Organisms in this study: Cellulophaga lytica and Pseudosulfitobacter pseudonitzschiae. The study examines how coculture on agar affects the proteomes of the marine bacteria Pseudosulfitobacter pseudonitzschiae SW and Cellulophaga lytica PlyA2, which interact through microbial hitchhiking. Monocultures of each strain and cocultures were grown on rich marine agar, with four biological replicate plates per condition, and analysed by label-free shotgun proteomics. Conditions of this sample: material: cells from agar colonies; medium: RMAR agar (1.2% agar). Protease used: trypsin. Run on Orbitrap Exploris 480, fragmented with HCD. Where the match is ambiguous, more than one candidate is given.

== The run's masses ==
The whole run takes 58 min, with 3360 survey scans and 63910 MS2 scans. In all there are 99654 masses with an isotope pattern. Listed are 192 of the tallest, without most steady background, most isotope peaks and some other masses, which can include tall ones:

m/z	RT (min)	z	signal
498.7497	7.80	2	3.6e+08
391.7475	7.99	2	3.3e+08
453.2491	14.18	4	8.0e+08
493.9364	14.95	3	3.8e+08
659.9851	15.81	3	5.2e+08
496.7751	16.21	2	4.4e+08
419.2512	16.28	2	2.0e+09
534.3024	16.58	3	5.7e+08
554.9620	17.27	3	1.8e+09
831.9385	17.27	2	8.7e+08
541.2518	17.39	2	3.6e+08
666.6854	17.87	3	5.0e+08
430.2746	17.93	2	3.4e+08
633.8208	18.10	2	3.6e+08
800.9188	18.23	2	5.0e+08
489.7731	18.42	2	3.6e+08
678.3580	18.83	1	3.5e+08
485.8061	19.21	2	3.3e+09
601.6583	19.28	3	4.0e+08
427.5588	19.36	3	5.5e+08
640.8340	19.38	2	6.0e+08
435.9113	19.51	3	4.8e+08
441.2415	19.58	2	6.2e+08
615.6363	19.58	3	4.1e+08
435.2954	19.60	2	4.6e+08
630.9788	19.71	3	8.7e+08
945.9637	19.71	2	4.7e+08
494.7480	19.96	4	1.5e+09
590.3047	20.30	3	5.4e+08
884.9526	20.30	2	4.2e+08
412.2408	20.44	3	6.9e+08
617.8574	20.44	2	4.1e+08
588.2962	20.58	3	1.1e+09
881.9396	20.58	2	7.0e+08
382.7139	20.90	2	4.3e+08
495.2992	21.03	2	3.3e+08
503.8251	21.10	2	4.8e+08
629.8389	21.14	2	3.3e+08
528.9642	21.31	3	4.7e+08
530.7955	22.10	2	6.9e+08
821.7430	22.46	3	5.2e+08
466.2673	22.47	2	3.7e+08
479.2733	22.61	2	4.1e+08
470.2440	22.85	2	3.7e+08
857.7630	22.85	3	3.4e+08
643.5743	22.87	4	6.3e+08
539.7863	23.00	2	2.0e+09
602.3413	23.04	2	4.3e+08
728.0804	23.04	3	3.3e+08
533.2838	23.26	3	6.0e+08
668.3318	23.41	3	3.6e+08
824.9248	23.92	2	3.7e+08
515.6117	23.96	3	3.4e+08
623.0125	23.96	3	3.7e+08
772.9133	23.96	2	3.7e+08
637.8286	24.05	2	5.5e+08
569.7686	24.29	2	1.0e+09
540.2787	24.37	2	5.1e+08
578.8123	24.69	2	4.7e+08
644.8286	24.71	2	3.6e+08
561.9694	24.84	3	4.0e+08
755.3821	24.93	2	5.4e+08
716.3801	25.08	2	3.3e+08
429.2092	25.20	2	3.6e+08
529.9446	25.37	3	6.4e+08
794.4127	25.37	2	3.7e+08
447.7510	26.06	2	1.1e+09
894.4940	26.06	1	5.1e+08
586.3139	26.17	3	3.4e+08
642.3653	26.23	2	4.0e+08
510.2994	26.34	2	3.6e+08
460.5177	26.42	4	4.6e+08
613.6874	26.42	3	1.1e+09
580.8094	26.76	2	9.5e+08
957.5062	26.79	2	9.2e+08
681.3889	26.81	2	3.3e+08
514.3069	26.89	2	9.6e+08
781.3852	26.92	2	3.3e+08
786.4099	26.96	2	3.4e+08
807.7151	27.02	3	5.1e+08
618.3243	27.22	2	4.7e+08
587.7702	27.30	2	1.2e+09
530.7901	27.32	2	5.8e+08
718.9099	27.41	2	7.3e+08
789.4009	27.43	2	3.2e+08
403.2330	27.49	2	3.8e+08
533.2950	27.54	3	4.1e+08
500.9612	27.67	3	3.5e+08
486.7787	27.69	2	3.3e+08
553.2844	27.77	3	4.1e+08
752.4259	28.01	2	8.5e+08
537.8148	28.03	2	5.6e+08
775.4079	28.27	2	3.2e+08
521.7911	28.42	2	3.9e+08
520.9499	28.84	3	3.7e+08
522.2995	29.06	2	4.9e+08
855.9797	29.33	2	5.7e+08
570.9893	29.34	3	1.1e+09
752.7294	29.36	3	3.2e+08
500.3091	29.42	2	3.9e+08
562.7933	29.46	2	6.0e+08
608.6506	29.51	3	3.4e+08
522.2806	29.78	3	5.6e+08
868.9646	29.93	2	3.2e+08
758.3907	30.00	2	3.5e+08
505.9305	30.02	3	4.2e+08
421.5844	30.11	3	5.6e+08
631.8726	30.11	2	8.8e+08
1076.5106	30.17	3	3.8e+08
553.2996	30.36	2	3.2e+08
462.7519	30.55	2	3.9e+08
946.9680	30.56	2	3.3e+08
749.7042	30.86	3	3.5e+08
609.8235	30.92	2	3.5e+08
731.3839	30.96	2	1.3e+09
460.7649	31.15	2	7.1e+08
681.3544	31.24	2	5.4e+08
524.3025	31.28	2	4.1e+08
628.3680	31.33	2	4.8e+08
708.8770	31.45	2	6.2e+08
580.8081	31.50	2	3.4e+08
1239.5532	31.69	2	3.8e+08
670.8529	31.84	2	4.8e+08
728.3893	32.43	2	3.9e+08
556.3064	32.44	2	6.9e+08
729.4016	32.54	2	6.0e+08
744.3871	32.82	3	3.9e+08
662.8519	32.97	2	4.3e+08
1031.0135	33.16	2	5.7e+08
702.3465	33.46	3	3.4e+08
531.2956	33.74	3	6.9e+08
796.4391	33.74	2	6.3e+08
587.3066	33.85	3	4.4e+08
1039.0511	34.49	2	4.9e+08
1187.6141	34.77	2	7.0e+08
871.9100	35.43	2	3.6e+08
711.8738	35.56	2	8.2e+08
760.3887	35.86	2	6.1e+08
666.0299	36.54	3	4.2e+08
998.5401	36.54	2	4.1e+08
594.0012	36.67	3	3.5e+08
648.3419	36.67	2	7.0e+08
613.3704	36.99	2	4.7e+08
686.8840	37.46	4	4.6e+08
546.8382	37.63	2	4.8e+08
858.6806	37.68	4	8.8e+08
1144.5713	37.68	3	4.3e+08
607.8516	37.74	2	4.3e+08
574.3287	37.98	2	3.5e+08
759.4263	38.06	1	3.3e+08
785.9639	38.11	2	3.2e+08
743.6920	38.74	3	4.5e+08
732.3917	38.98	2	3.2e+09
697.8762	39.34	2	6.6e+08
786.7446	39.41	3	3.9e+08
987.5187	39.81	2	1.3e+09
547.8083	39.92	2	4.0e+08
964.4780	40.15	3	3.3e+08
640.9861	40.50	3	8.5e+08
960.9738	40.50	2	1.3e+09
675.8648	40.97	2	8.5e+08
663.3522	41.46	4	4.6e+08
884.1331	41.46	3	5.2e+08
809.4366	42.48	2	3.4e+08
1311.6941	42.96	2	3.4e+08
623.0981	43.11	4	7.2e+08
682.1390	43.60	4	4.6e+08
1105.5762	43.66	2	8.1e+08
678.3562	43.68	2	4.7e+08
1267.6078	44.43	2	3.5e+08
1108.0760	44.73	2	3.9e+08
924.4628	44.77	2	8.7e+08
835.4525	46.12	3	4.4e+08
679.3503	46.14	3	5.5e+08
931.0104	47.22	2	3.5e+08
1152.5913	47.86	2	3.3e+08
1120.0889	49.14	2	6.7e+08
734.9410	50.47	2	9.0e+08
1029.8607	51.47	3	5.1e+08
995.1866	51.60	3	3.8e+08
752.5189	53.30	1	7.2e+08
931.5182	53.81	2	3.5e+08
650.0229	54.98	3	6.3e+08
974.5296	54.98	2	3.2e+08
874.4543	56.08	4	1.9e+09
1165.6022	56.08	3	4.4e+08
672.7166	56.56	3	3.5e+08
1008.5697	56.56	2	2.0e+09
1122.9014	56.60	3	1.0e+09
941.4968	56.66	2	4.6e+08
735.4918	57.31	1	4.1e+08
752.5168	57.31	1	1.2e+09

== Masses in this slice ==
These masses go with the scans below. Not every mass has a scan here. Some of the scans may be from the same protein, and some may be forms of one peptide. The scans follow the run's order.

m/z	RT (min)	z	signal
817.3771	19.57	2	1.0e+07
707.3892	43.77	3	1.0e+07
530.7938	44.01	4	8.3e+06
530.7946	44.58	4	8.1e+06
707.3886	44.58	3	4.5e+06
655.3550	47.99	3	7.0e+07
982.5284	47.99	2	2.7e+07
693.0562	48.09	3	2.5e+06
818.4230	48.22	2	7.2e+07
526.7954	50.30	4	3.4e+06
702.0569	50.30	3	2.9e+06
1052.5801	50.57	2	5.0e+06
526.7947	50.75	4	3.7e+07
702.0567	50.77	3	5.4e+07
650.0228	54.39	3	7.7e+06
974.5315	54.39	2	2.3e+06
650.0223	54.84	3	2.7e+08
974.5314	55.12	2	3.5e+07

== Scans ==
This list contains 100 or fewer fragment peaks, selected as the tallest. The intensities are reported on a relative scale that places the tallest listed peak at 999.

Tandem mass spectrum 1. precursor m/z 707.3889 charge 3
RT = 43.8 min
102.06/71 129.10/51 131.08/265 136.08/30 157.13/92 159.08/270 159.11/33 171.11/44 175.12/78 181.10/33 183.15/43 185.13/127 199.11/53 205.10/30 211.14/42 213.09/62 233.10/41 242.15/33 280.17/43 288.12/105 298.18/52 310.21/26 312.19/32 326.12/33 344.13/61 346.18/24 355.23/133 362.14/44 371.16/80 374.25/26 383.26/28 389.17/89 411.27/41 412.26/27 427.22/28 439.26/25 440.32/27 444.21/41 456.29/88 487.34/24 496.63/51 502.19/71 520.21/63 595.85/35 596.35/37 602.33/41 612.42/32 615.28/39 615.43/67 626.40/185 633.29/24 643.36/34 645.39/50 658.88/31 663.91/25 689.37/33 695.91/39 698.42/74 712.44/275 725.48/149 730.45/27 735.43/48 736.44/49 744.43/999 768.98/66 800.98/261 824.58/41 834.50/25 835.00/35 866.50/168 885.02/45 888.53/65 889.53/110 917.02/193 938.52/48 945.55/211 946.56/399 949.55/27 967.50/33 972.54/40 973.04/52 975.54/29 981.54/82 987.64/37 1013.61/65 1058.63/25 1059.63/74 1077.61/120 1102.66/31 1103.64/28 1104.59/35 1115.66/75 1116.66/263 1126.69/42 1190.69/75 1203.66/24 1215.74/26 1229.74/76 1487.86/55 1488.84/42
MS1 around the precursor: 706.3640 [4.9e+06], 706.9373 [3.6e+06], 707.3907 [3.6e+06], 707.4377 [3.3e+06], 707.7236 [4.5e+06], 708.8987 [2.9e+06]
What it could be:
1) SAETMLPTVISM(+15.99)LDKLAKR | confident, 99%
Protein: Small ribosomal subunit protein bS20 (rpsT, F0RGD7)
Annotation: 175.12 is y1 +R, 374.25 is y3 +AK, 487.34 is y4 +L, 615.43 is y5 +K, 730.45 is y6 +D, 1077.61 is y9 +SM(+15.99)L, 1190.69 is y10 +I, 595.85 is y10^2+, 645.39 is y11^2+ +V, 695.91 is y12^2+ +T, 1487.86 is y13 +P, 744.43 is y13^2+, 800.98 is y14^2+ +L, 866.50 is y15^2+ +M, 917.02 is y16^2+ +T, 981.54 is y17^2+ +E, 159.08 is b2 +SA, 288.12 is b3 +E, 389.17 is b4 +T, 520.21 is b5 +M, 633.29 is b6 +L, 1013.61 is y9-CH4SO, 1126.69 is y10-CH4SO, 663.91 is y12-CH4SO^2+, 712.44 is y13-CH4SO^2+, 735.43 is y13-H2O^2+, 768.98 is y14-CH4SO^2+, 834.50 is y15-CH4SO^2+, 885.02 is y16-CH4SO^2+, 949.55 is y17-CH4SO^2+, 972.54 is y17-H2O^2+, 973.04 is y17-NH3^2+, 371.16 is b4-H2O, 502.19 is b5-H2O, 615.28 is b6-H2O, 131.08 is a2, 157.13 is int(LA-CO), 171.11 is int(PT-CO), 181.10 is int(PT-H2O), 183.15 is int(LP-CO), 185.13 is int(LA), 199.11 is int(PT), 205.10 is int(TM-CO), 211.14 is int(LP), 233.10 is int(TM), 280.17 is int(PTV-H2O), 298.18 is int(PTV), 312.19 is int(LPT), 344.13 is int(ETM-H2O), 346.18 is int(TML), 362.14 is int(ETM), 102.06 is Imm-E, 596.35 is y10^2+ iso1, 835.00 is y15-CH4SO^2+ iso1

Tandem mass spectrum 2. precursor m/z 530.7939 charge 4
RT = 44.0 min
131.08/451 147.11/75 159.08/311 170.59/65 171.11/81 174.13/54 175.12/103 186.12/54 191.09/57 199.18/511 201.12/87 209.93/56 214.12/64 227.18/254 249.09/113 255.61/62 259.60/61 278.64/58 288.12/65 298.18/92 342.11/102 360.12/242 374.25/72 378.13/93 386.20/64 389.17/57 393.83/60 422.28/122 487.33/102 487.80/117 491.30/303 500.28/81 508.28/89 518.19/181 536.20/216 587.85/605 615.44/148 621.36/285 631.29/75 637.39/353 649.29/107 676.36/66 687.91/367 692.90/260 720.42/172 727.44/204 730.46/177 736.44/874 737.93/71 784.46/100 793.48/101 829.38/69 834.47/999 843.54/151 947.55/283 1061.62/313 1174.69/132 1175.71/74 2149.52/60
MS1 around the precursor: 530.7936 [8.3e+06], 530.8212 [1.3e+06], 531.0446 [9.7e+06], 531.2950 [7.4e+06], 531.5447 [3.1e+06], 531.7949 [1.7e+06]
Same neutral mass as scan 1, at another charge and at about the same time. A modification may sit on another residue here, which would move the fragments between the two sites. Recurring here: that scan's b2, b3, b4, y1, y3, y4, y5 and y6.
What it could be:
1) SAETM(+15.99)LPTVISMLDKLAKR | confident, 99%
Protein: Small ribosomal subunit protein bS20 (rpsT, F0RGD7)
Annotation: 175.12 is y1 +R, 374.25 is y3 +AK, 487.33 is y4 +L, 615.44 is y5 +K, 730.46 is y6 +D, 843.54 is y7 +L, 422.28 is y7^2+, 487.80 is y8^2+ +M, 1061.62 is y9 +S, 1174.69 is y10 +I, 587.85 is y10^2+, 637.39 is y11^2+ +V, 687.91 is y12^2+ +T, 736.44 is y13^2+ +P, 491.30 is y13^3+, 159.08 is b2 +SA, 288.12 is b3 +E, 389.17 is b4 +T, 536.20 is b5 +M(+15.99), 649.29 is b6 +L, 727.44 is y13-H2O^2+, 784.46 is y14-NH3^2+, 518.19 is b5-H2O, 631.29 is b6-H2O, 829.38 is b8-H2O, 131.08 is a2, 201.12 is int(TV), 249.09 is int(TM(+15.99)), 298.18 is int(PTV), 360.12 is int(ETM(+15.99)-H2O), 378.13 is int(ETM(+15.99))

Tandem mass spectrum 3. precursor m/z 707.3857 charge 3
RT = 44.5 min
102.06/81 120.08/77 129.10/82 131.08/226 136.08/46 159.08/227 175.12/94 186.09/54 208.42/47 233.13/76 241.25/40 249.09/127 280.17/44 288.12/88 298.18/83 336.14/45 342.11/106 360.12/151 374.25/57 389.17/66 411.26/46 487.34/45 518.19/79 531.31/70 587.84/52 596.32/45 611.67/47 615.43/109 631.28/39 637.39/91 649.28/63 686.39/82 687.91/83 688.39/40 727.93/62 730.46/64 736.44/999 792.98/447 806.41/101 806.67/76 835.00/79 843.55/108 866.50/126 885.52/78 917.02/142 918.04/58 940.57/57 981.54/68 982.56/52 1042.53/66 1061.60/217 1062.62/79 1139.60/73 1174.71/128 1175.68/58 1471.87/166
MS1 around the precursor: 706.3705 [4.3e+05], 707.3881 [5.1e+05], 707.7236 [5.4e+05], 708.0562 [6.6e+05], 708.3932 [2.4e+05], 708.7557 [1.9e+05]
Same precursor as scan 1. A modification may sit on another residue here, which would move the fragments between the two sites. Recurring here: scan 1's y1, y3, y4, y5, y6, y15^2+, y16^2+ and y17^2+.
What it could be:
1) SAETM(+15.99)LPTVISMLDKLAKR | confident, 99%
Protein: Small ribosomal subunit protein bS20 (rpsT, F0RGD7)
Annotation: 175.12 is y1 +R, 374.25 is y3 +AK, 487.34 is y4 +L, 615.43 is y5 +K, 730.46 is y6 +D, 843.55 is y7 +L, 1061.60 is y9 +SM, 531.31 is y9^2+, 1174.71 is y10 +I, 637.39 is y11^2+ +V, 687.91 is y12^2+ +T, 1471.87 is y13 +P, 736.44 is y13^2+, 792.98 is y14^2+ +L, 866.50 is y15^2+ +M(+15.99), 917.02 is y16^2+ +T, 981.54 is y17^2+ +E, 159.08 is b2 +SA, 288.12 is b3 +E, 389.17 is b4 +T, 649.28 is b6 +M(+15.99)L, 727.93 is y13-NH3^2+, 518.19 is b5-H2O, 631.28 is b6-H2O, 131.08 is a2, 249.09 is int(TM(+15.99)), 280.17 is int(PTV-H2O), 298.18 is int(PTV), 411.26 is int(LPTV), 102.06 is Imm-E

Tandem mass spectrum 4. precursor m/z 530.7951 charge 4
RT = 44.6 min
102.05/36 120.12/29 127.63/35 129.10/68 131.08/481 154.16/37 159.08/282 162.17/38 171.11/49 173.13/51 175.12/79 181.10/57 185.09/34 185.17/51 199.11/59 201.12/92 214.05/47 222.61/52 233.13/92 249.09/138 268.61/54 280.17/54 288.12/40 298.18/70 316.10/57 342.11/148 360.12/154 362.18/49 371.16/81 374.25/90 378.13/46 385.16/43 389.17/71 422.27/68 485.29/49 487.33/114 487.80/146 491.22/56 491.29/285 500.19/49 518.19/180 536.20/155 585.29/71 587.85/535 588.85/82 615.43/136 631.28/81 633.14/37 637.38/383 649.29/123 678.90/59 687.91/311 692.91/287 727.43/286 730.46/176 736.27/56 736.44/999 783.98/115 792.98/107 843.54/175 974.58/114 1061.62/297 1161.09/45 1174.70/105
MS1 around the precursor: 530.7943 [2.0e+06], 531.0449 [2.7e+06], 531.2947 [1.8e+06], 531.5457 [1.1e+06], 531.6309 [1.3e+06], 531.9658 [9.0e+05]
Same precursor as scan 2. The peaks in common include that scan's y8^2+, y9, y10, y10^2+, y11^2+, y12^2+, y13^2+ and y13^3+.
What it could be:
1) SAETM(+15.99)LPTVISMLDKLAKR | confident, 99%
Protein: Small ribosomal subunit protein bS20 (rpsT, F0RGD7)
Annotation: 175.12 is y1 +R, 374.25 is y3 +AK, 487.33 is y4 +L, 615.43 is y5 +K, 730.46 is y6 +D, 843.54 is y7 +L, 422.27 is y7^2+, 974.58 is y8 +M, 487.80 is y8^2+, 1061.62 is y9 +S, 1174.70 is y10 +I, 587.85 is y10^2+, 637.38 is y11^2+ +V, 687.91 is y12^2+ +T, 736.44 is y13^2+ +P, 491.29 is y13^3+, 792.98 is y14^2+ +L, 159.08 is b2 +SA, 288.12 is b3 +E, 389.17 is b4 +T, 536.20 is b5 +M(+15.99), 649.29 is b6 +L, 678.90 is y12-H2O^2+, 727.43 is y13-H2O^2+, 783.98 is y14-H2O^2+, 371.16 is b4-H2O, 518.19 is b5-H2O, 631.28 is b6-H2O, 131.08 is a2, 171.11 is int(PT-CO), 173.13 is int(TV-CO), 181.10 is int(PT-H2O), 199.11 is int(PT), 201.12 is int(TV), 249.09 is int(TM(+15.99)), 280.17 is int(PTV-H2O), 298.18 is int(PTV), 360.12 is int(ETM(+15.99)-H2O), 362.18 is int(TM(+15.99)L), 378.13 is int(ETM(+15.99)), 491.22 is int(ETM(+15.99)L), 102.05 is Imm-E

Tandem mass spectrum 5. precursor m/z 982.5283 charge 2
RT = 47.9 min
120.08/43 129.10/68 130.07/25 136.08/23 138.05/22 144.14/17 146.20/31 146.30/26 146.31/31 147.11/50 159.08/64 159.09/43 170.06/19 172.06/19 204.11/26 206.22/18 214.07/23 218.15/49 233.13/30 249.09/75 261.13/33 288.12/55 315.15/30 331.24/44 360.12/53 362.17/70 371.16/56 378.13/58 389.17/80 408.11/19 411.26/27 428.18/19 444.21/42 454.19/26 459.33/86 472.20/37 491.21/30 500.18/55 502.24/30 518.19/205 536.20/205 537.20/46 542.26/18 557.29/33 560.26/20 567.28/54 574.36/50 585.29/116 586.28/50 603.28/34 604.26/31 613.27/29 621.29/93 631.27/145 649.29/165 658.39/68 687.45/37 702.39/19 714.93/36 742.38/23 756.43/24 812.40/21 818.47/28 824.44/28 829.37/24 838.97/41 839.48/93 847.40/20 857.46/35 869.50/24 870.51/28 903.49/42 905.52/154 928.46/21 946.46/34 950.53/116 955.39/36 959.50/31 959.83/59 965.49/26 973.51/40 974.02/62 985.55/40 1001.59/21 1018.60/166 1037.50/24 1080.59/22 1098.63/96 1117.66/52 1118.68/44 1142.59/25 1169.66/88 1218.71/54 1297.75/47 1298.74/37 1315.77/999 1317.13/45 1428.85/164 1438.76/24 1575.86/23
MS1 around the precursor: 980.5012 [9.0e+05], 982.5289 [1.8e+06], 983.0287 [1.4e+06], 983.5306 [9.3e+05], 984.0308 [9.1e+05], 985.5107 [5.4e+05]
Relative to scan 3, this peptide measures about 156.09 Da lighter. Shared peaks include scan 3's b2, b3, b4 and b6. Shifted by that mass: scan 3's y3 to 218.15 (y2 here), y4 to 331.24 (y3 here), y5 to 459.33 (y4 here), y6 to 574.36 (y5 here), y7 to 687.45 (y6 here).
What it could be:
1) SAETM(+15.99)LPTVISMLDKLAK | confident, 99%
Protein: Small ribosomal subunit protein bS20 (rpsT, F0RGD7)
Annotation: 147.11 is y1 +K, 218.15 is y2 +A, 331.24 is y3 +L, 459.33 is y4 +K, 574.36 is y5 +D, 687.45 is y6 +L, 818.47 is y7 +M, 905.52 is y8 +S, 1018.60 is y9 +I, 1117.66 is y10 +V, 1218.71 is y11 +T, 1315.77 is y12 +P, 658.39 is y12^2+, 1428.85 is y13 +L, 714.93 is y13^2+, 838.97 is y15^2+ +TM(+15.99), 903.49 is y16^2+ +E, 159.08 is b2 +SA, 288.12 is b3 +E, 389.17 is b4 +T, 536.20 is b5 +M(+15.99), 649.29 is b6 +L, 946.46 is b9 +PTV, 129.10 is y1-H2O, 1297.75 is y12-H2O, 1298.74 is y12-NH3, 371.16 is b4-H2O, 472.20 is b5-CH4SO, 518.19 is b5-H2O, 585.29 is b6-CH4SO, 631.27 is b6-H2O, 829.37 is b8-H2O, 928.46 is b9-H2O, 621.29 is a6, 950.53 is prec-CH4SO^2+, 973.51 is prec-H2O^2+, 974.02 is prec-NH3^2+, 233.13 is int(M(+15.99)L-CO), 249.09 is int(TM(+15.99)), 261.13 is int(M(+15.99)L), 360.12 is int(ETM(+15.99)-H2O), 362.17 is int(TM(+15.99)L), 378.13 is int(ETM(+15.99)), 411.26 is int(LPTV)

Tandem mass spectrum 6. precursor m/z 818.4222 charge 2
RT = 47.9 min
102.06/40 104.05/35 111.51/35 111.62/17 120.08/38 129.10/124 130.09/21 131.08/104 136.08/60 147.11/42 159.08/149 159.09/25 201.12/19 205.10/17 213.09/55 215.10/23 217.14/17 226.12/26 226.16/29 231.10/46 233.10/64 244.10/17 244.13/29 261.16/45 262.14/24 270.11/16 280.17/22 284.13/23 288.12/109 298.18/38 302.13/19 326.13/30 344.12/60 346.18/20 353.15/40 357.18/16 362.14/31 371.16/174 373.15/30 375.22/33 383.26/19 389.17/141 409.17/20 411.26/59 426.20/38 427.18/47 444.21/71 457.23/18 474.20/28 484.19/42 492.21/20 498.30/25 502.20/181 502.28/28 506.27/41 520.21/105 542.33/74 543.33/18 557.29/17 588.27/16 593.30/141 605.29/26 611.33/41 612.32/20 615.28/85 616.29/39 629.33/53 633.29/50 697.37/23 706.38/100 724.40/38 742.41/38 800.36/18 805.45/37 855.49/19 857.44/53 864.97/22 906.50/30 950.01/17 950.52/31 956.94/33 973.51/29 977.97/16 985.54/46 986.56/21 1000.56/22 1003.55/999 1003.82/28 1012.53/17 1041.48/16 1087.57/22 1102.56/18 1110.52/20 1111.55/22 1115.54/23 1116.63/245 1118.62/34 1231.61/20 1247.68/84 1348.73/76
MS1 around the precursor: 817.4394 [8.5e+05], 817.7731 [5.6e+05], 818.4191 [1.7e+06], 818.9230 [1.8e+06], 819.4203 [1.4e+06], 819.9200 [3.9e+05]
Relative to scan 5, the neutral mass is about 328.21 Da lighter. Recurring here: that scan's b2, b3, b4 and y1.
What it could be:
1) SAETMLPTVISMLDK | confident, 99%
Protein: Small ribosomal subunit protein bS20 (rpsT, F0RGD7)
Annotation: 147.11 is y1 +K, 262.14 is y2 +D, 375.22 is y3 +L, 506.27 is y4 +M, 593.30 is y5 +S, 706.38 is y6 +I, 805.45 is y7 +V, 906.50 is y8 +T, 1003.55 is y9 +P, 502.28 is y9^2+, 1116.63 is y10 +L, 1247.68 is y11 +M, 1348.73 is y12 +T, 159.08 is b2 +SA, 288.12 is b3 +E, 389.17 is b4 +T, 520.21 is b5 +M, 633.29 is b6 +L, 129.10 is y1-H2O, 130.09 is y1-NH3, 244.13 is y2-H2O, 985.54 is y9-H2O, 270.11 is b3-H2O, 371.16 is b4-H2O, 502.20 is b5-H2O, 615.28 is b6-H2O, 131.08 is a2, 492.21 is a5, 605.29 is a6, 201.12 is int(TV), 205.10 is int(TM-CO), 213.09 is int(ET-H2O), 231.10 is int(ET), 233.10 is int(TM), 280.17 is int(PTV-H2O), 284.13 is int(AET-H2O), 298.18 is int(PTV), 302.13 is int(AET), 344.12 is int(ETM-H2O), 346.18 is int(TML), 362.14 is int(ETM), 629.33 is int(PTVISM), 102.06 is Imm-E, 104.05 is Imm-M

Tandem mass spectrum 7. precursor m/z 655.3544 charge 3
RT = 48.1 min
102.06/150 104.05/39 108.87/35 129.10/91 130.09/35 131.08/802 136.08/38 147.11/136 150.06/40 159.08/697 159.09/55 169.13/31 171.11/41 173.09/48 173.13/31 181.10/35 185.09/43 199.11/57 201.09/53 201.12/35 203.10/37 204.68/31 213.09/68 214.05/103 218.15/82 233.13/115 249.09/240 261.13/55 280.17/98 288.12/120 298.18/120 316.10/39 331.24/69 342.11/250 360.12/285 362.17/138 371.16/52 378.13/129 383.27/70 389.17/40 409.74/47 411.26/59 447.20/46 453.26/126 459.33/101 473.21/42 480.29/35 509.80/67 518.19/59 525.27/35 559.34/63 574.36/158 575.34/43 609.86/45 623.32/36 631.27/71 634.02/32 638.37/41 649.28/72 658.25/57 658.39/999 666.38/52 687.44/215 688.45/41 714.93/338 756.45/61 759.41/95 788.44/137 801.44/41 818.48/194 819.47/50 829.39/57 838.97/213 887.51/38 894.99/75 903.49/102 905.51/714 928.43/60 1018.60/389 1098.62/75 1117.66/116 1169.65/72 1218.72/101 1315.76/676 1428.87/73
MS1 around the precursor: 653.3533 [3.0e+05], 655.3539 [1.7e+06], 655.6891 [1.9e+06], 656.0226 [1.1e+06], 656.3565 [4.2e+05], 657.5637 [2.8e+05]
Same neutral mass as scan 5, at another charge and at about the same time. Recurring here: scan 5's y10, y11, y12, y12^2+, y13, y13^2+, y15^2+ and y16^2+.
What it could be:
1) SAETM(+15.99)LPTVISMLDKLAK | confident, 99%
Protein: Small ribosomal subunit protein bS20 (rpsT, F0RGD7)
Annotation: 147.11 is y1 +K, 218.15 is y2 +A, 331.24 is y3 +L, 459.33 is y4 +K, 574.36 is y5 +D, 687.44 is y6 +L, 818.48 is y7 +M, 409.74 is y7^2+, 905.51 is y8 +S, 453.26 is y8^2+, 1018.60 is y9 +I, 509.80 is y9^2+, 1117.66 is y10 +V, 559.34 is y10^2+, 1218.72 is y11 +T, 609.86 is y11^2+, 1315.76 is y12 +P, 658.39 is y12^2+, 1428.87 is y13 +L, 714.93 is y13^2+, 788.44 is y14^2+ +M(+15.99), 838.97 is y15^2+ +T, 903.49 is y16^2+ +E, 159.08 is b2 +SA, 288.12 is b3 +E, 389.17 is b4 +T, 649.28 is b6 +M(+15.99)L, 129.10 is y1-H2O, 130.09 is y1-NH3, 201.12 is y2-NH3, 801.44 is y7-NH3, 887.51 is y8-H2O, 756.45 is y14-CH4SO^2+, 894.99 is y16-NH3^2+, 371.16 is b4-H2O, 518.19 is b5-H2O, 631.27 is b6-H2O, 829.39 is b8-H2O, 928.43 is b9-H2O, 131.08 is a2, 171.11 is int(PT-CO), 173.09 is int(AE-CO), 181.10 is int(PT-H2O), 199.11 is int(PT), 201.09 is int(AE), 233.13 is int(M(+15.99)L-CO), 249.09 is int(TM(+15.99)), 261.13 is int(M(+15.99)L), 280.17 is int(PTV-H2O), 298.18 is int(PTV), 360.12 is int(ETM(+15.99)-H2O), 362.17 is int(TM(+15.99)L), 378.13 is int(ETM(+15.99)), 411.26 is int(LPTV), 102.06 is Imm-E, 104.05 is Imm-M

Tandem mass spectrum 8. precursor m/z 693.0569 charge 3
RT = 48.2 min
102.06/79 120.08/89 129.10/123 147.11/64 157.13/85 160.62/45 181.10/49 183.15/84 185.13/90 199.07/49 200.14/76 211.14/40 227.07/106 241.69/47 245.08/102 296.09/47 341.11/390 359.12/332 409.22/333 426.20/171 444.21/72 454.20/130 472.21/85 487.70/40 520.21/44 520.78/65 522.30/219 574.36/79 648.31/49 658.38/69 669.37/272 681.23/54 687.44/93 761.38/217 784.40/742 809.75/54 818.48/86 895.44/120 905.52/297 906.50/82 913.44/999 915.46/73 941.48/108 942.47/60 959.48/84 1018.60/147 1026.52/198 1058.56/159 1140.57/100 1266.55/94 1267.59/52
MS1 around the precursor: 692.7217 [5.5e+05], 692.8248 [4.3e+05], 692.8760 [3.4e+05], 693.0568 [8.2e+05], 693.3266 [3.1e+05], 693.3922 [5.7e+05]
What it could be:
1) KSAETMLPTVISMLDKLAK with an M+1 precursor | confident, 99%
Protein: Small ribosomal subunit protein bS20 (rpsT, F0RGD7)
Annotation: 147.11 is y1 +K, 574.36 is y5, 687.44 is y6 +L, 818.48 is y7 +M, 905.52 is y8 +S, 1018.60 is y9 +I, 658.38 is y12^2+ +PTV, 648.31 is b6, 761.38 is b7 +L, 959.48 is b9 +PT, 1058.56 is b10 +V, 129.10 is y1-H2O, 200.14 is y2-H2O, 941.48 is b9-H2O, 942.47 is b9-NH3, 520.78 is b10-H2O^2+, 102.06 is Imm-E

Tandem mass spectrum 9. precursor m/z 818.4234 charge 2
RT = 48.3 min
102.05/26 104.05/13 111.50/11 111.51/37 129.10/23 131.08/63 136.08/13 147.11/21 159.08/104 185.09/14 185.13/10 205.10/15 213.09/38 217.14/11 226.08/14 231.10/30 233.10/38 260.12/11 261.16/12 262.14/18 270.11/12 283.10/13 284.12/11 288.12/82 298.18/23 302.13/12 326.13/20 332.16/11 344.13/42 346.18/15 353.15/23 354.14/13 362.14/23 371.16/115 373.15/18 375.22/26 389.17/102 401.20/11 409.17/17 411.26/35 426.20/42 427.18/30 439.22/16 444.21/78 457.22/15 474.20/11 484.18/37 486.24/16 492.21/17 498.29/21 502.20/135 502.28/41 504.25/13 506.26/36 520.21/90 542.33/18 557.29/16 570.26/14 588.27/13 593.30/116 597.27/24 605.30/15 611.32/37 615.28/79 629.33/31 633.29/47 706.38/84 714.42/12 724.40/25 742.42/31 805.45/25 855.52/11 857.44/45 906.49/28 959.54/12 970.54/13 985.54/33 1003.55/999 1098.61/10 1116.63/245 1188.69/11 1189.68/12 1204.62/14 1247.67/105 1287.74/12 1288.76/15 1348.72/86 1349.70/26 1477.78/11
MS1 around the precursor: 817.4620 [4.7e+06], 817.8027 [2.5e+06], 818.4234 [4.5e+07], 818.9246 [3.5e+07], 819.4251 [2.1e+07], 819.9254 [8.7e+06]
The same precursor as scan 6 and at about the same time. Shared peaks include scan 6's y6, y7, y8, y9, y9^2+, y10, y11 and y12.
What it could be:
1) SAETMLPTVISMLDK | confident, 99%
Protein: Small ribosomal subunit protein bS20 (rpsT, F0RGD7)
Annotation: 147.11 is y1 +K, 262.14 is y2 +D, 375.22 is y3 +L, 506.26 is y4 +M, 593.30 is y5 +S, 706.38 is y6 +I, 805.45 is y7 +V, 906.49 is y8 +T, 1003.55 is y9 +P, 502.28 is y9^2+, 1116.63 is y10 +L, 1247.67 is y11 +M, 1348.72 is y12 +T, 1477.78 is y13 +E, 159.08 is b2 +SA, 288.12 is b3 +E, 389.17 is b4 +T, 520.21 is b5 +M, 633.29 is b6 +L, 129.10 is y1-H2O, 985.54 is y9-H2O, 1098.61 is y10-H2O, 270.11 is b3-H2O, 371.16 is b4-H2O, 502.20 is b5-H2O, 615.28 is b6-H2O, 131.08 is a2, 260.12 is a3, 492.21 is a5, 605.30 is a6, 205.10 is int(TM-CO), 213.09 is int(ET-H2O), 231.10 is int(ET), 233.10 is int(TM), 284.12 is int(AET-H2O), 298.18 is int(PTV), 302.13 is int(AET), 332.16 is int(ISM), 344.13 is int(ETM-H2O), 346.18 is int(TML), 362.14 is int(ETM), 411.26 is int(LPTV), 498.29 is int(PTVIS), 629.33 is int(PTVISM), 102.05 is Imm-E, 104.05 is Imm-M

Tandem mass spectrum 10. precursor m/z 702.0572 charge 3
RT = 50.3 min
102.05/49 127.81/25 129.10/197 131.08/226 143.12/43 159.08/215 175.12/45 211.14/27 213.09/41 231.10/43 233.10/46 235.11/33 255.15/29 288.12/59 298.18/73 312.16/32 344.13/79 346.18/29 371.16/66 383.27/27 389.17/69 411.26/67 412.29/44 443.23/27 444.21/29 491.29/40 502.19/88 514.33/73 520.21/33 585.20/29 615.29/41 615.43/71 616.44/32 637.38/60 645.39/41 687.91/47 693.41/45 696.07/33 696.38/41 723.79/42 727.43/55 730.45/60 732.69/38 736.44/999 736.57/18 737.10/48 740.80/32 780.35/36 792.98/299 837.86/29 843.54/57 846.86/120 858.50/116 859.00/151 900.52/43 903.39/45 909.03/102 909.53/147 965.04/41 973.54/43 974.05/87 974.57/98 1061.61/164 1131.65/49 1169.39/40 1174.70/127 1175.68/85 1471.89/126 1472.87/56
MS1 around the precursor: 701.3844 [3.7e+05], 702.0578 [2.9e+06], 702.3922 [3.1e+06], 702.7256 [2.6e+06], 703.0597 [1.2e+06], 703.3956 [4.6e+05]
Against scan 3, the neutral mass is about 15.99 Da lighter. Shared peaks include scan 3's y7, y9, y10, y11^2+, y12^2+, y13, y13^2+ and y14^2+. Moved by the same mass, divided by the ion's charge: that scan's y15^2+ to 858.50, y16^2+ to 909.03, y17^2+ to 973.54.
What it could be:
1) SAETMLPTVISMLDKLAKR | confident, 99%
Protein: Small ribosomal subunit protein bS20 (rpsT, F0RGD7)
Annotation: 175.12 is y1 +R, 615.43 is y5, 730.45 is y6 +D, 843.54 is y7 +L, 974.57 is y8 +M, 1061.61 is y9 +S, 1174.70 is y10 +I, 637.38 is y11^2+ +V, 687.91 is y12^2+ +T, 1471.89 is y13 +P, 736.44 is y13^2+, 792.98 is y14^2+ +L, 858.50 is y15^2+ +M, 909.03 is y16^2+ +T, 973.54 is y17^2+ +E, 159.08 is b2 +SA, 288.12 is b3 +E, 389.17 is b4 +T, 520.21 is b5 +M, 727.43 is y13-H2O^2+, 900.52 is y16-NH3^2+, 965.04 is y17-NH3^2+, 371.16 is b4-H2O, 502.19 is b5-H2O, 615.29 is b6-H2O, 131.08 is a2, 696.38 is prec-NH3^3+, 211.14 is int(LP), 213.09 is int(ET-H2O), 231.10 is int(ET), 233.10 is int(TM), 298.18 is int(PTV), 346.18 is int(TML), 411.26 is int(LPTV), 443.23 is int(TMLP), 102.05 is Imm-E, 859.00 is y15^2+ iso1, 909.53 is y16^2+ iso1, 974.05 is y17^2+ iso1

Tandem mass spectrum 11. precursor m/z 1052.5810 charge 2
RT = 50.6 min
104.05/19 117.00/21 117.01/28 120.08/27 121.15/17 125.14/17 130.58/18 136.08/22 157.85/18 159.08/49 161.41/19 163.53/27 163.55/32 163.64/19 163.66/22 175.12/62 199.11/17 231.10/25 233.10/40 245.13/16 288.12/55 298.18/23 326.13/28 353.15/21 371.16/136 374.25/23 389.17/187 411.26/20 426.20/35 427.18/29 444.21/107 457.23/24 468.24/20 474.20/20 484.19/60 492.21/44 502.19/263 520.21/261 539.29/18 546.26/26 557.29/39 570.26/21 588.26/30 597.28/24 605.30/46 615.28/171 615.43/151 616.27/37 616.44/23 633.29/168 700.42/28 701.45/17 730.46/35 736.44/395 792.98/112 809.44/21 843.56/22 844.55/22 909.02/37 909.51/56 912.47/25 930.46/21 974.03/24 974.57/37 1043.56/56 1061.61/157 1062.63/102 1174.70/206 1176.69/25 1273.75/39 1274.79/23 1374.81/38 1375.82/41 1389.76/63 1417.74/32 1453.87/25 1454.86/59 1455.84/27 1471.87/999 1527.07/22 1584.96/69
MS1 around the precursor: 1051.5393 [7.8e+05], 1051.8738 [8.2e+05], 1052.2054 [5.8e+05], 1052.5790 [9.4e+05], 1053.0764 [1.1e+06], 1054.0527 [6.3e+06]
Same neutral mass as scan 10, in a different charge state and at about the same time. Recurring here: scan 10's y6, y8, y9, y10, y13, y13^2+, y14^2+ and y16^2+.
What it could be:
1) SAETMLPTVISMLDKLAKR | confident, 99%
Protein: Small ribosomal subunit protein bS20 (rpsT, F0RGD7)
Annotation: 175.12 is y1 +R, 374.25 is y3 +AK, 615.43 is y5 +KL, 730.46 is y6 +D, 974.57 is y8 +ML, 1061.61 is y9 +S, 1174.70 is y10 +I, 1273.75 is y11 +V, 1374.81 is y12 +T, 1471.87 is y13 +P, 736.44 is y13^2+, 1584.96 is y14 +L, 792.98 is y14^2+, 909.02 is y16^2+ +TM, 159.08 is b2 +SA, 288.12 is b3 +E, 389.17 is b4 +T, 520.21 is b5 +M, 633.29 is b6 +L, 930.46 is b9 +PTV, 1043.56 is b10 +I, 1453.87 is y13-H2O, 1454.86 is y13-NH3, 371.16 is b4-H2O, 502.19 is b5-H2O, 615.28 is b6-H2O, 492.21 is a5, 605.30 is a6, 199.11 is int(PT), 231.10 is int(ET), 233.10 is int(TM), 298.18 is int(PTV), 411.26 is int(LPTV), 104.05 is Imm-M, 1375.82 is y12 iso1

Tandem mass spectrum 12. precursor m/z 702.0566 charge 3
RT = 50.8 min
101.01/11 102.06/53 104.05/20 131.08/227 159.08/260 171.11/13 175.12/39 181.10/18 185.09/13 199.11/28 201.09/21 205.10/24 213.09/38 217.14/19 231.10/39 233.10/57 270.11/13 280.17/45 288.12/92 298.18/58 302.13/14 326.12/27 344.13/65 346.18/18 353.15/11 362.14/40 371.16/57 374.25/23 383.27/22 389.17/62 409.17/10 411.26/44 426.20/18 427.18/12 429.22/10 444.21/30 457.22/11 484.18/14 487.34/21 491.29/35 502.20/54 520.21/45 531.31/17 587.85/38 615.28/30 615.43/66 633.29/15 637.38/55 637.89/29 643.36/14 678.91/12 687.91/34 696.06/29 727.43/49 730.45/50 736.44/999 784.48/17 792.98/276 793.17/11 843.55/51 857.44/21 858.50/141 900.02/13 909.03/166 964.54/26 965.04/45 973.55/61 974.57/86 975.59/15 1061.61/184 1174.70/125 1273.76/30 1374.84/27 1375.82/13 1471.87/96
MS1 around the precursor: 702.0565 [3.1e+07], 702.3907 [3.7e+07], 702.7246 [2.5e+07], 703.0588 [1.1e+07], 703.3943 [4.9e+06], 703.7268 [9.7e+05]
The same neutral mass as scan 11, in a different charge state and at about the same time. Recurring here: that scan's y6, y9, y10, y11, y13, y13^2+, y14^2+ and y16^2+.
What it could be:
1) SAETMLPTVISMLDKLAKR | confident, 99%
Protein: Small ribosomal subunit protein bS20 (rpsT, F0RGD7)
Annotation: 175.12 is y1 +R, 374.25 is y3 +AK, 487.34 is y4 +L, 615.43 is y5 +K, 730.45 is y6 +D, 843.55 is y7 +L, 1061.61 is y9 +SM, 531.31 is y9^2+, 1174.70 is y10 +I, 587.85 is y10^2+, 1273.76 is y11 +V, 637.38 is y11^2+, 687.91 is y12^2+ +T, 1471.87 is y13 +P, 736.44 is y13^2+, 792.98 is y14^2+ +L, 858.50 is y15^2+ +M, 909.03 is y16^2+ +T, 973.55 is y17^2+ +E, 159.08 is b2 +SA, 288.12 is b3 +E, 389.17 is b4 +T, 520.21 is b5 +M, 633.29 is b6 +L, 678.91 is y12-H2O^2+, 727.43 is y13-H2O^2+, 784.48 is y14-NH3^2+, 900.02 is y16-H2O^2+, 964.54 is y17-H2O^2+, 965.04 is y17-NH3^2+, 270.11 is b3-H2O, 371.16 is b4-H2O, 502.20 is b5-H2O, 615.28 is b6-H2O, 857.44 is b16-NH3^2+, 131.08 is a2, 696.06 is prec-H2O^3+, 171.11 is int(PT-CO), 181.10 is int(PT-H2O), 199.11 is int(PT), 201.09 is int(AE), 205.10 is int(TM-CO), 213.09 is int(ET-H2O), 231.10 is int(ET), 233.10 is int(TM), 280.17 is int(PTV-H2O), 298.18 is int(PTV), 302.13 is int(AET), 344.13 is int(ETM-H2O), 346.18 is int(TML), 362.14 is int(ETM), 411.26 is int(LPTV), 102.06 is Imm-E, 104.05 is Imm-M

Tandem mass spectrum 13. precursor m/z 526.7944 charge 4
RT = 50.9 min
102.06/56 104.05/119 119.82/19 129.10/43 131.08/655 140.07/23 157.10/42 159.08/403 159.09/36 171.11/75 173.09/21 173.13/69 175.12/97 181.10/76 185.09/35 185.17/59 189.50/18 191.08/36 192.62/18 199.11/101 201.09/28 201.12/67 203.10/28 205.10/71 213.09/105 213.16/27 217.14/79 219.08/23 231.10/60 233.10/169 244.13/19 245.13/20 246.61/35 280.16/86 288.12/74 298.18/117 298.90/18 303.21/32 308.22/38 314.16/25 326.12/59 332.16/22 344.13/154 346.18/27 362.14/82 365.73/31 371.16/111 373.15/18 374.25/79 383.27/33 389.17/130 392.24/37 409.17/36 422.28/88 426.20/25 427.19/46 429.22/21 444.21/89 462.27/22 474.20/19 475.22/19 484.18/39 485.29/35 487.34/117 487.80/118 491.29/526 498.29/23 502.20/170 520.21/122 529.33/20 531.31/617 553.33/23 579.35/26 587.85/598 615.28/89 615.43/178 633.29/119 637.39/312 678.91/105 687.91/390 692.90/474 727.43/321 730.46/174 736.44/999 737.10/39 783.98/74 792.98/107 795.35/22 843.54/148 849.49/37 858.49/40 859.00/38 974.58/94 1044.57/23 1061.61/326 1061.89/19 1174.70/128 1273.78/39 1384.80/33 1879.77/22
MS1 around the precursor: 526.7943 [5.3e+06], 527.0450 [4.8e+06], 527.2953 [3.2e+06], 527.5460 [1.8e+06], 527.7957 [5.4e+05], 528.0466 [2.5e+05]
Same neutral mass as scan 12, in a different charge state and at about the same time. The peaks in common include scan 12's y9^2+, y10, y10^2+, y11, y11^2+, y12^2+, y13^2+ and y14^2+.
What it could be:
1) SAETMLPTVISMLDKLAKR | confident, 99%
Protein: Small ribosomal subunit protein bS20 (rpsT, F0RGD7)
Annotation: 175.12 is y1 +R, 303.21 is y2 +K, 374.25 is y3 +A, 487.34 is y4 +L, 615.43 is y5 +K, 308.22 is y5^2+, 730.46 is y6 +D, 365.73 is y6^2+, 843.54 is y7 +L, 422.28 is y7^2+, 974.58 is y8 +M, 487.80 is y8^2+, 1061.61 is y9 +S, 531.31 is y9^2+, 1174.70 is y10 +I, 587.85 is y10^2+, 392.24 is y10^3+, 1273.78 is y11 +V, 637.39 is y11^2+, 687.91 is y12^2+ +T, 736.44 is y13^2+ +P, 491.29 is y13^3+, 792.98 is y14^2+ +L, 159.08 is b2 +SA, 288.12 is b3 +E, 389.17 is b4 +T, 520.21 is b5 +M, 633.29 is b6 +L, 678.91 is y12-H2O^2+, 727.43 is y13-H2O^2+, 783.98 is y14-H2O^2+, 371.16 is b4-H2O, 502.20 is b5-H2O, 615.28 is b6-H2O, 131.08 is a2, 171.11 is int(PT-CO), 173.09 is int(AE-CO), 173.13 is int(TV-CO), 181.10 is int(PT-H2O), 185.17 is int(VI-CO), 191.08 is int(SM-CO), 199.11 is int(PT), 201.09 is int(AE), 201.12 is int(TV), 203.10 is int(ET-CO), 205.10 is int(TM-CO), 213.09 is int(ET-H2O), 213.16 is int(VI), 217.14 is int(ML-CO), 219.08 is int(SM), 231.10 is int(ET), 233.10 is int(TM), 244.13 is int(DK), 245.13 is int(ML), 280.16 is int(PTV-H2O), 298.18 is int(PTV), 314.16 is int(ISM-H2O), 332.16 is int(ISM), 344.13 is int(ETM-H2O), 346.18 is int(TML), 362.14 is int(ETM), 475.22 is int(ETML), 498.29 is int(PTVIS), 102.06 is Imm-E, 104.05 is Imm-M

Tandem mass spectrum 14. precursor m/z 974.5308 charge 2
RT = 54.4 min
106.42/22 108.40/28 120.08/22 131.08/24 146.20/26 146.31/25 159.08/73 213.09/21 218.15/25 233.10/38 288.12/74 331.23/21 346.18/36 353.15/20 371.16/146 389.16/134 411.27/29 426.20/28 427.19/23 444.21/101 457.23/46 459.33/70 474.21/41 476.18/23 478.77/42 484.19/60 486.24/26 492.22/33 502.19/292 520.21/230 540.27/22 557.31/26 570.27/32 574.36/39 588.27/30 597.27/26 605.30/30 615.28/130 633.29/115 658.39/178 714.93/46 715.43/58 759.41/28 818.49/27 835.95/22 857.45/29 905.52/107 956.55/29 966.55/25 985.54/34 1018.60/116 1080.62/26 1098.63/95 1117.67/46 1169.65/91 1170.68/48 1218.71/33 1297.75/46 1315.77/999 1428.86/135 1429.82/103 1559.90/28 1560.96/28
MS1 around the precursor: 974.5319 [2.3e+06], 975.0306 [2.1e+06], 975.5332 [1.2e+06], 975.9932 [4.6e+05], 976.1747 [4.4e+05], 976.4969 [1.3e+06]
Against scan 7, the neutral mass is about 15.99 Da lighter. Shared peaks include that scan's y8, y9, y10, y11, y12, y12^2+, y13 and y13^2+. Shifted by that mass: that scan's b6 to 633.29.
What it could be:
1) SAETMLPTVISMLDKLAK | confident, 99%
Protein: Small ribosomal subunit protein bS20 (rpsT, F0RGD7)
Annotation: 218.15 is y2 +AK, 331.23 is y3 +L, 459.33 is y4 +K, 574.36 is y5 +D, 818.49 is y7 +ML, 905.52 is y8 +S, 1018.60 is y9 +I, 1117.67 is y10 +V, 1218.71 is y11 +T, 1315.77 is y12 +P, 658.39 is y12^2+, 1428.86 is y13 +L, 714.93 is y13^2+, 1559.90 is y14 +M, 159.08 is b2 +SA, 288.12 is b3 +E, 389.16 is b4 +T, 520.21 is b5 +M, 633.29 is b6 +L, 1297.75 is y12-H2O, 371.16 is b4-H2O, 502.19 is b5-H2O, 615.28 is b6-H2O, 857.45 is b16-NH3^2+, 131.08 is a2, 605.30 is a6, 233.10 is int(TM), 346.18 is int(TML), 715.43 is y13^2+ iso1

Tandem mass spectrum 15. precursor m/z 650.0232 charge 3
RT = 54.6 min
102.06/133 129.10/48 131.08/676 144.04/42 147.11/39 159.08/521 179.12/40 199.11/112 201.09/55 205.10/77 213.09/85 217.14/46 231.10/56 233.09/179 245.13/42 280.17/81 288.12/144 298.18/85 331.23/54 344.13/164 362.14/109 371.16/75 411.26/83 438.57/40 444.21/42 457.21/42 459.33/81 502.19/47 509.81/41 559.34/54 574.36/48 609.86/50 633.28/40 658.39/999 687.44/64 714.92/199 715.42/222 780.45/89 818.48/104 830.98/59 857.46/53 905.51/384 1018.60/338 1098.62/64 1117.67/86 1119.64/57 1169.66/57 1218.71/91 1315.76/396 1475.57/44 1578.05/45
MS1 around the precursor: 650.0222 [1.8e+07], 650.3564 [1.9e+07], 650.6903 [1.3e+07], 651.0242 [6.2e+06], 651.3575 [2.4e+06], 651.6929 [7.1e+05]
Same neutral mass as scan 14, at another charge and at about the same time. The peaks in common include that scan's y7, y8, y9, y10, y11, y12, y12^2+ and y13^2+.
What it could be:
1) SAETMLPTVISMLDKLAK | confident, 99%
Protein: Small ribosomal subunit protein bS20 (rpsT, F0RGD7)
Annotation: 147.11 is y1 +K, 331.23 is y3 +LA, 459.33 is y4 +K, 574.36 is y5 +D, 687.44 is y6 +L, 818.48 is y7 +M, 905.51 is y8 +S, 1018.60 is y9 +I, 509.81 is y9^2+, 1117.67 is y10 +V, 559.34 is y10^2+, 1218.71 is y11 +T, 609.86 is y11^2+, 1315.76 is y12 +P, 658.39 is y12^2+, 714.92 is y13^2+ +L, 780.45 is y14^2+ +M, 830.98 is y15^2+ +T, 159.08 is b2 +SA, 288.12 is b3 +E, 129.10 is y1-H2O, 371.16 is b4-H2O, 502.19 is b5-H2O, 131.08 is a2, 199.11 is int(PT), 201.09 is int(AE), 205.10 is int(TM-CO), 213.09 is int(ET-H2O), 217.14 is int(ML-CO), 231.10 is int(ET), 233.09 is int(TM), 245.13 is int(ML), 280.17 is int(PTV-H2O), 298.18 is int(PTV), 344.13 is int(ETM-H2O), 362.14 is int(ETM), 411.26 is int(LPTV), 102.06 is Imm-E, 715.42 is y13^2+ iso1

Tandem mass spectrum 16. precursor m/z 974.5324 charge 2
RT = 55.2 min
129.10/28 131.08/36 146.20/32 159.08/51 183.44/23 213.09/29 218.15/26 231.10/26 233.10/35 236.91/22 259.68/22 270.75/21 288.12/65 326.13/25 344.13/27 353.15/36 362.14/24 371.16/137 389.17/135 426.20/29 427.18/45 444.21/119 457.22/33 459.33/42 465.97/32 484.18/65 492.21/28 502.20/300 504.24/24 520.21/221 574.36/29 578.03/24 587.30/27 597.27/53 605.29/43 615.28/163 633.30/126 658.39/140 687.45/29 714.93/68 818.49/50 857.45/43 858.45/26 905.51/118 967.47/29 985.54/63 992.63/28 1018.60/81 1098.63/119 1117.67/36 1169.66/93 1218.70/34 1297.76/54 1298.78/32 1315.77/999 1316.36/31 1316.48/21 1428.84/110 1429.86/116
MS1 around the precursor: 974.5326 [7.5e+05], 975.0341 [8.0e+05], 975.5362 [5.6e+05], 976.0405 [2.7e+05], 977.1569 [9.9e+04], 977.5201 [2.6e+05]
The same neutral mass as scan 15, in a different charge state. Recurring here: that scan's y7, y8, y9, y10, y11, y12, y12^2+ and y13^2+.
What it could be:
1) SAETMLPTVISMLDKLAK | confident, 99%
Protein: Small ribosomal subunit protein bS20 (rpsT, F0RGD7)
Annotation: 218.15 is y2 +AK, 459.33 is y4 +KL, 574.36 is y5 +D, 687.45 is y6 +L, 818.49 is y7 +M, 905.51 is y8 +S, 1018.60 is y9 +I, 1117.67 is y10 +V, 1218.70 is y11 +T, 1315.77 is y12 +P, 658.39 is y12^2+, 1428.84 is y13 +L, 714.93 is y13^2+, 159.08 is b2 +SA, 288.12 is b3 +E, 389.17 is b4 +T, 520.21 is b5 +M, 633.30 is b6 +L, 129.10 is y1-H2O, 1297.76 is y12-H2O, 371.16 is b4-H2O, 502.20 is b5-H2O, 615.28 is b6-H2O, 857.45 is b16-NH3^2+, 131.08 is a2, 492.21 is a5, 605.29 is a6, 213.09 is int(ET-H2O), 231.10 is int(ET), 233.10 is int(TM), 362.14 is int(ETM)

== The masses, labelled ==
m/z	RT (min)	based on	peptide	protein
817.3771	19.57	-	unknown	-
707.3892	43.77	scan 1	SAETMLPTVISM(+15.99)LDKLAKR	rpsT
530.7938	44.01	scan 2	SAETM(+15.99)LPTVISMLDKLAKR	rpsT
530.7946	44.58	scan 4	SAETM(+15.99)LPTVISMLDKLAKR	rpsT
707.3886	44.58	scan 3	SAETM(+15.99)LPTVISMLDKLAKR	rpsT
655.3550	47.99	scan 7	SAETM(+15.99)LPTVISMLDKLAK	rpsT
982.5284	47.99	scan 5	SAETM(+15.99)LPTVISMLDKLAK	rpsT
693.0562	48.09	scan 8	KSAETMLPTVISMLDKLAK with an M+1 precursor	rpsT
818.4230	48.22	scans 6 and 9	SAETMLPTVISMLDK	rpsT
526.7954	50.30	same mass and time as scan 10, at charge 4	SAETMLPTVISMLDKLAKR	rpsT
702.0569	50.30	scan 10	SAETMLPTVISMLDKLAKR	rpsT
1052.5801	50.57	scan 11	SAETMLPTVISMLDKLAKR	rpsT
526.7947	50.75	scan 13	SAETMLPTVISMLDKLAKR	rpsT
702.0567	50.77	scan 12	SAETMLPTVISMLDKLAKR	rpsT
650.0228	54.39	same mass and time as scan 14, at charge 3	SAETMLPTVISMLDKLAK	rpsT
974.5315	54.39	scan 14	SAETMLPTVISMLDKLAK	rpsT
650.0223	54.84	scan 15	SAETMLPTVISMLDKLAK	rpsT
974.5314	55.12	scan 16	SAETMLPTVISMLDKLAK	rpsT

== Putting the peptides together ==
- Scans 1, 2, 3, 4, 5, 6, 7, 8, 9, 10, 11, 12, 13, 14, 15 and 16: 4 peptides of Small ribosomal subunit protein bS20 (rpsT, F0RGD7). These scans cover residues 42-61 of its 83 residues.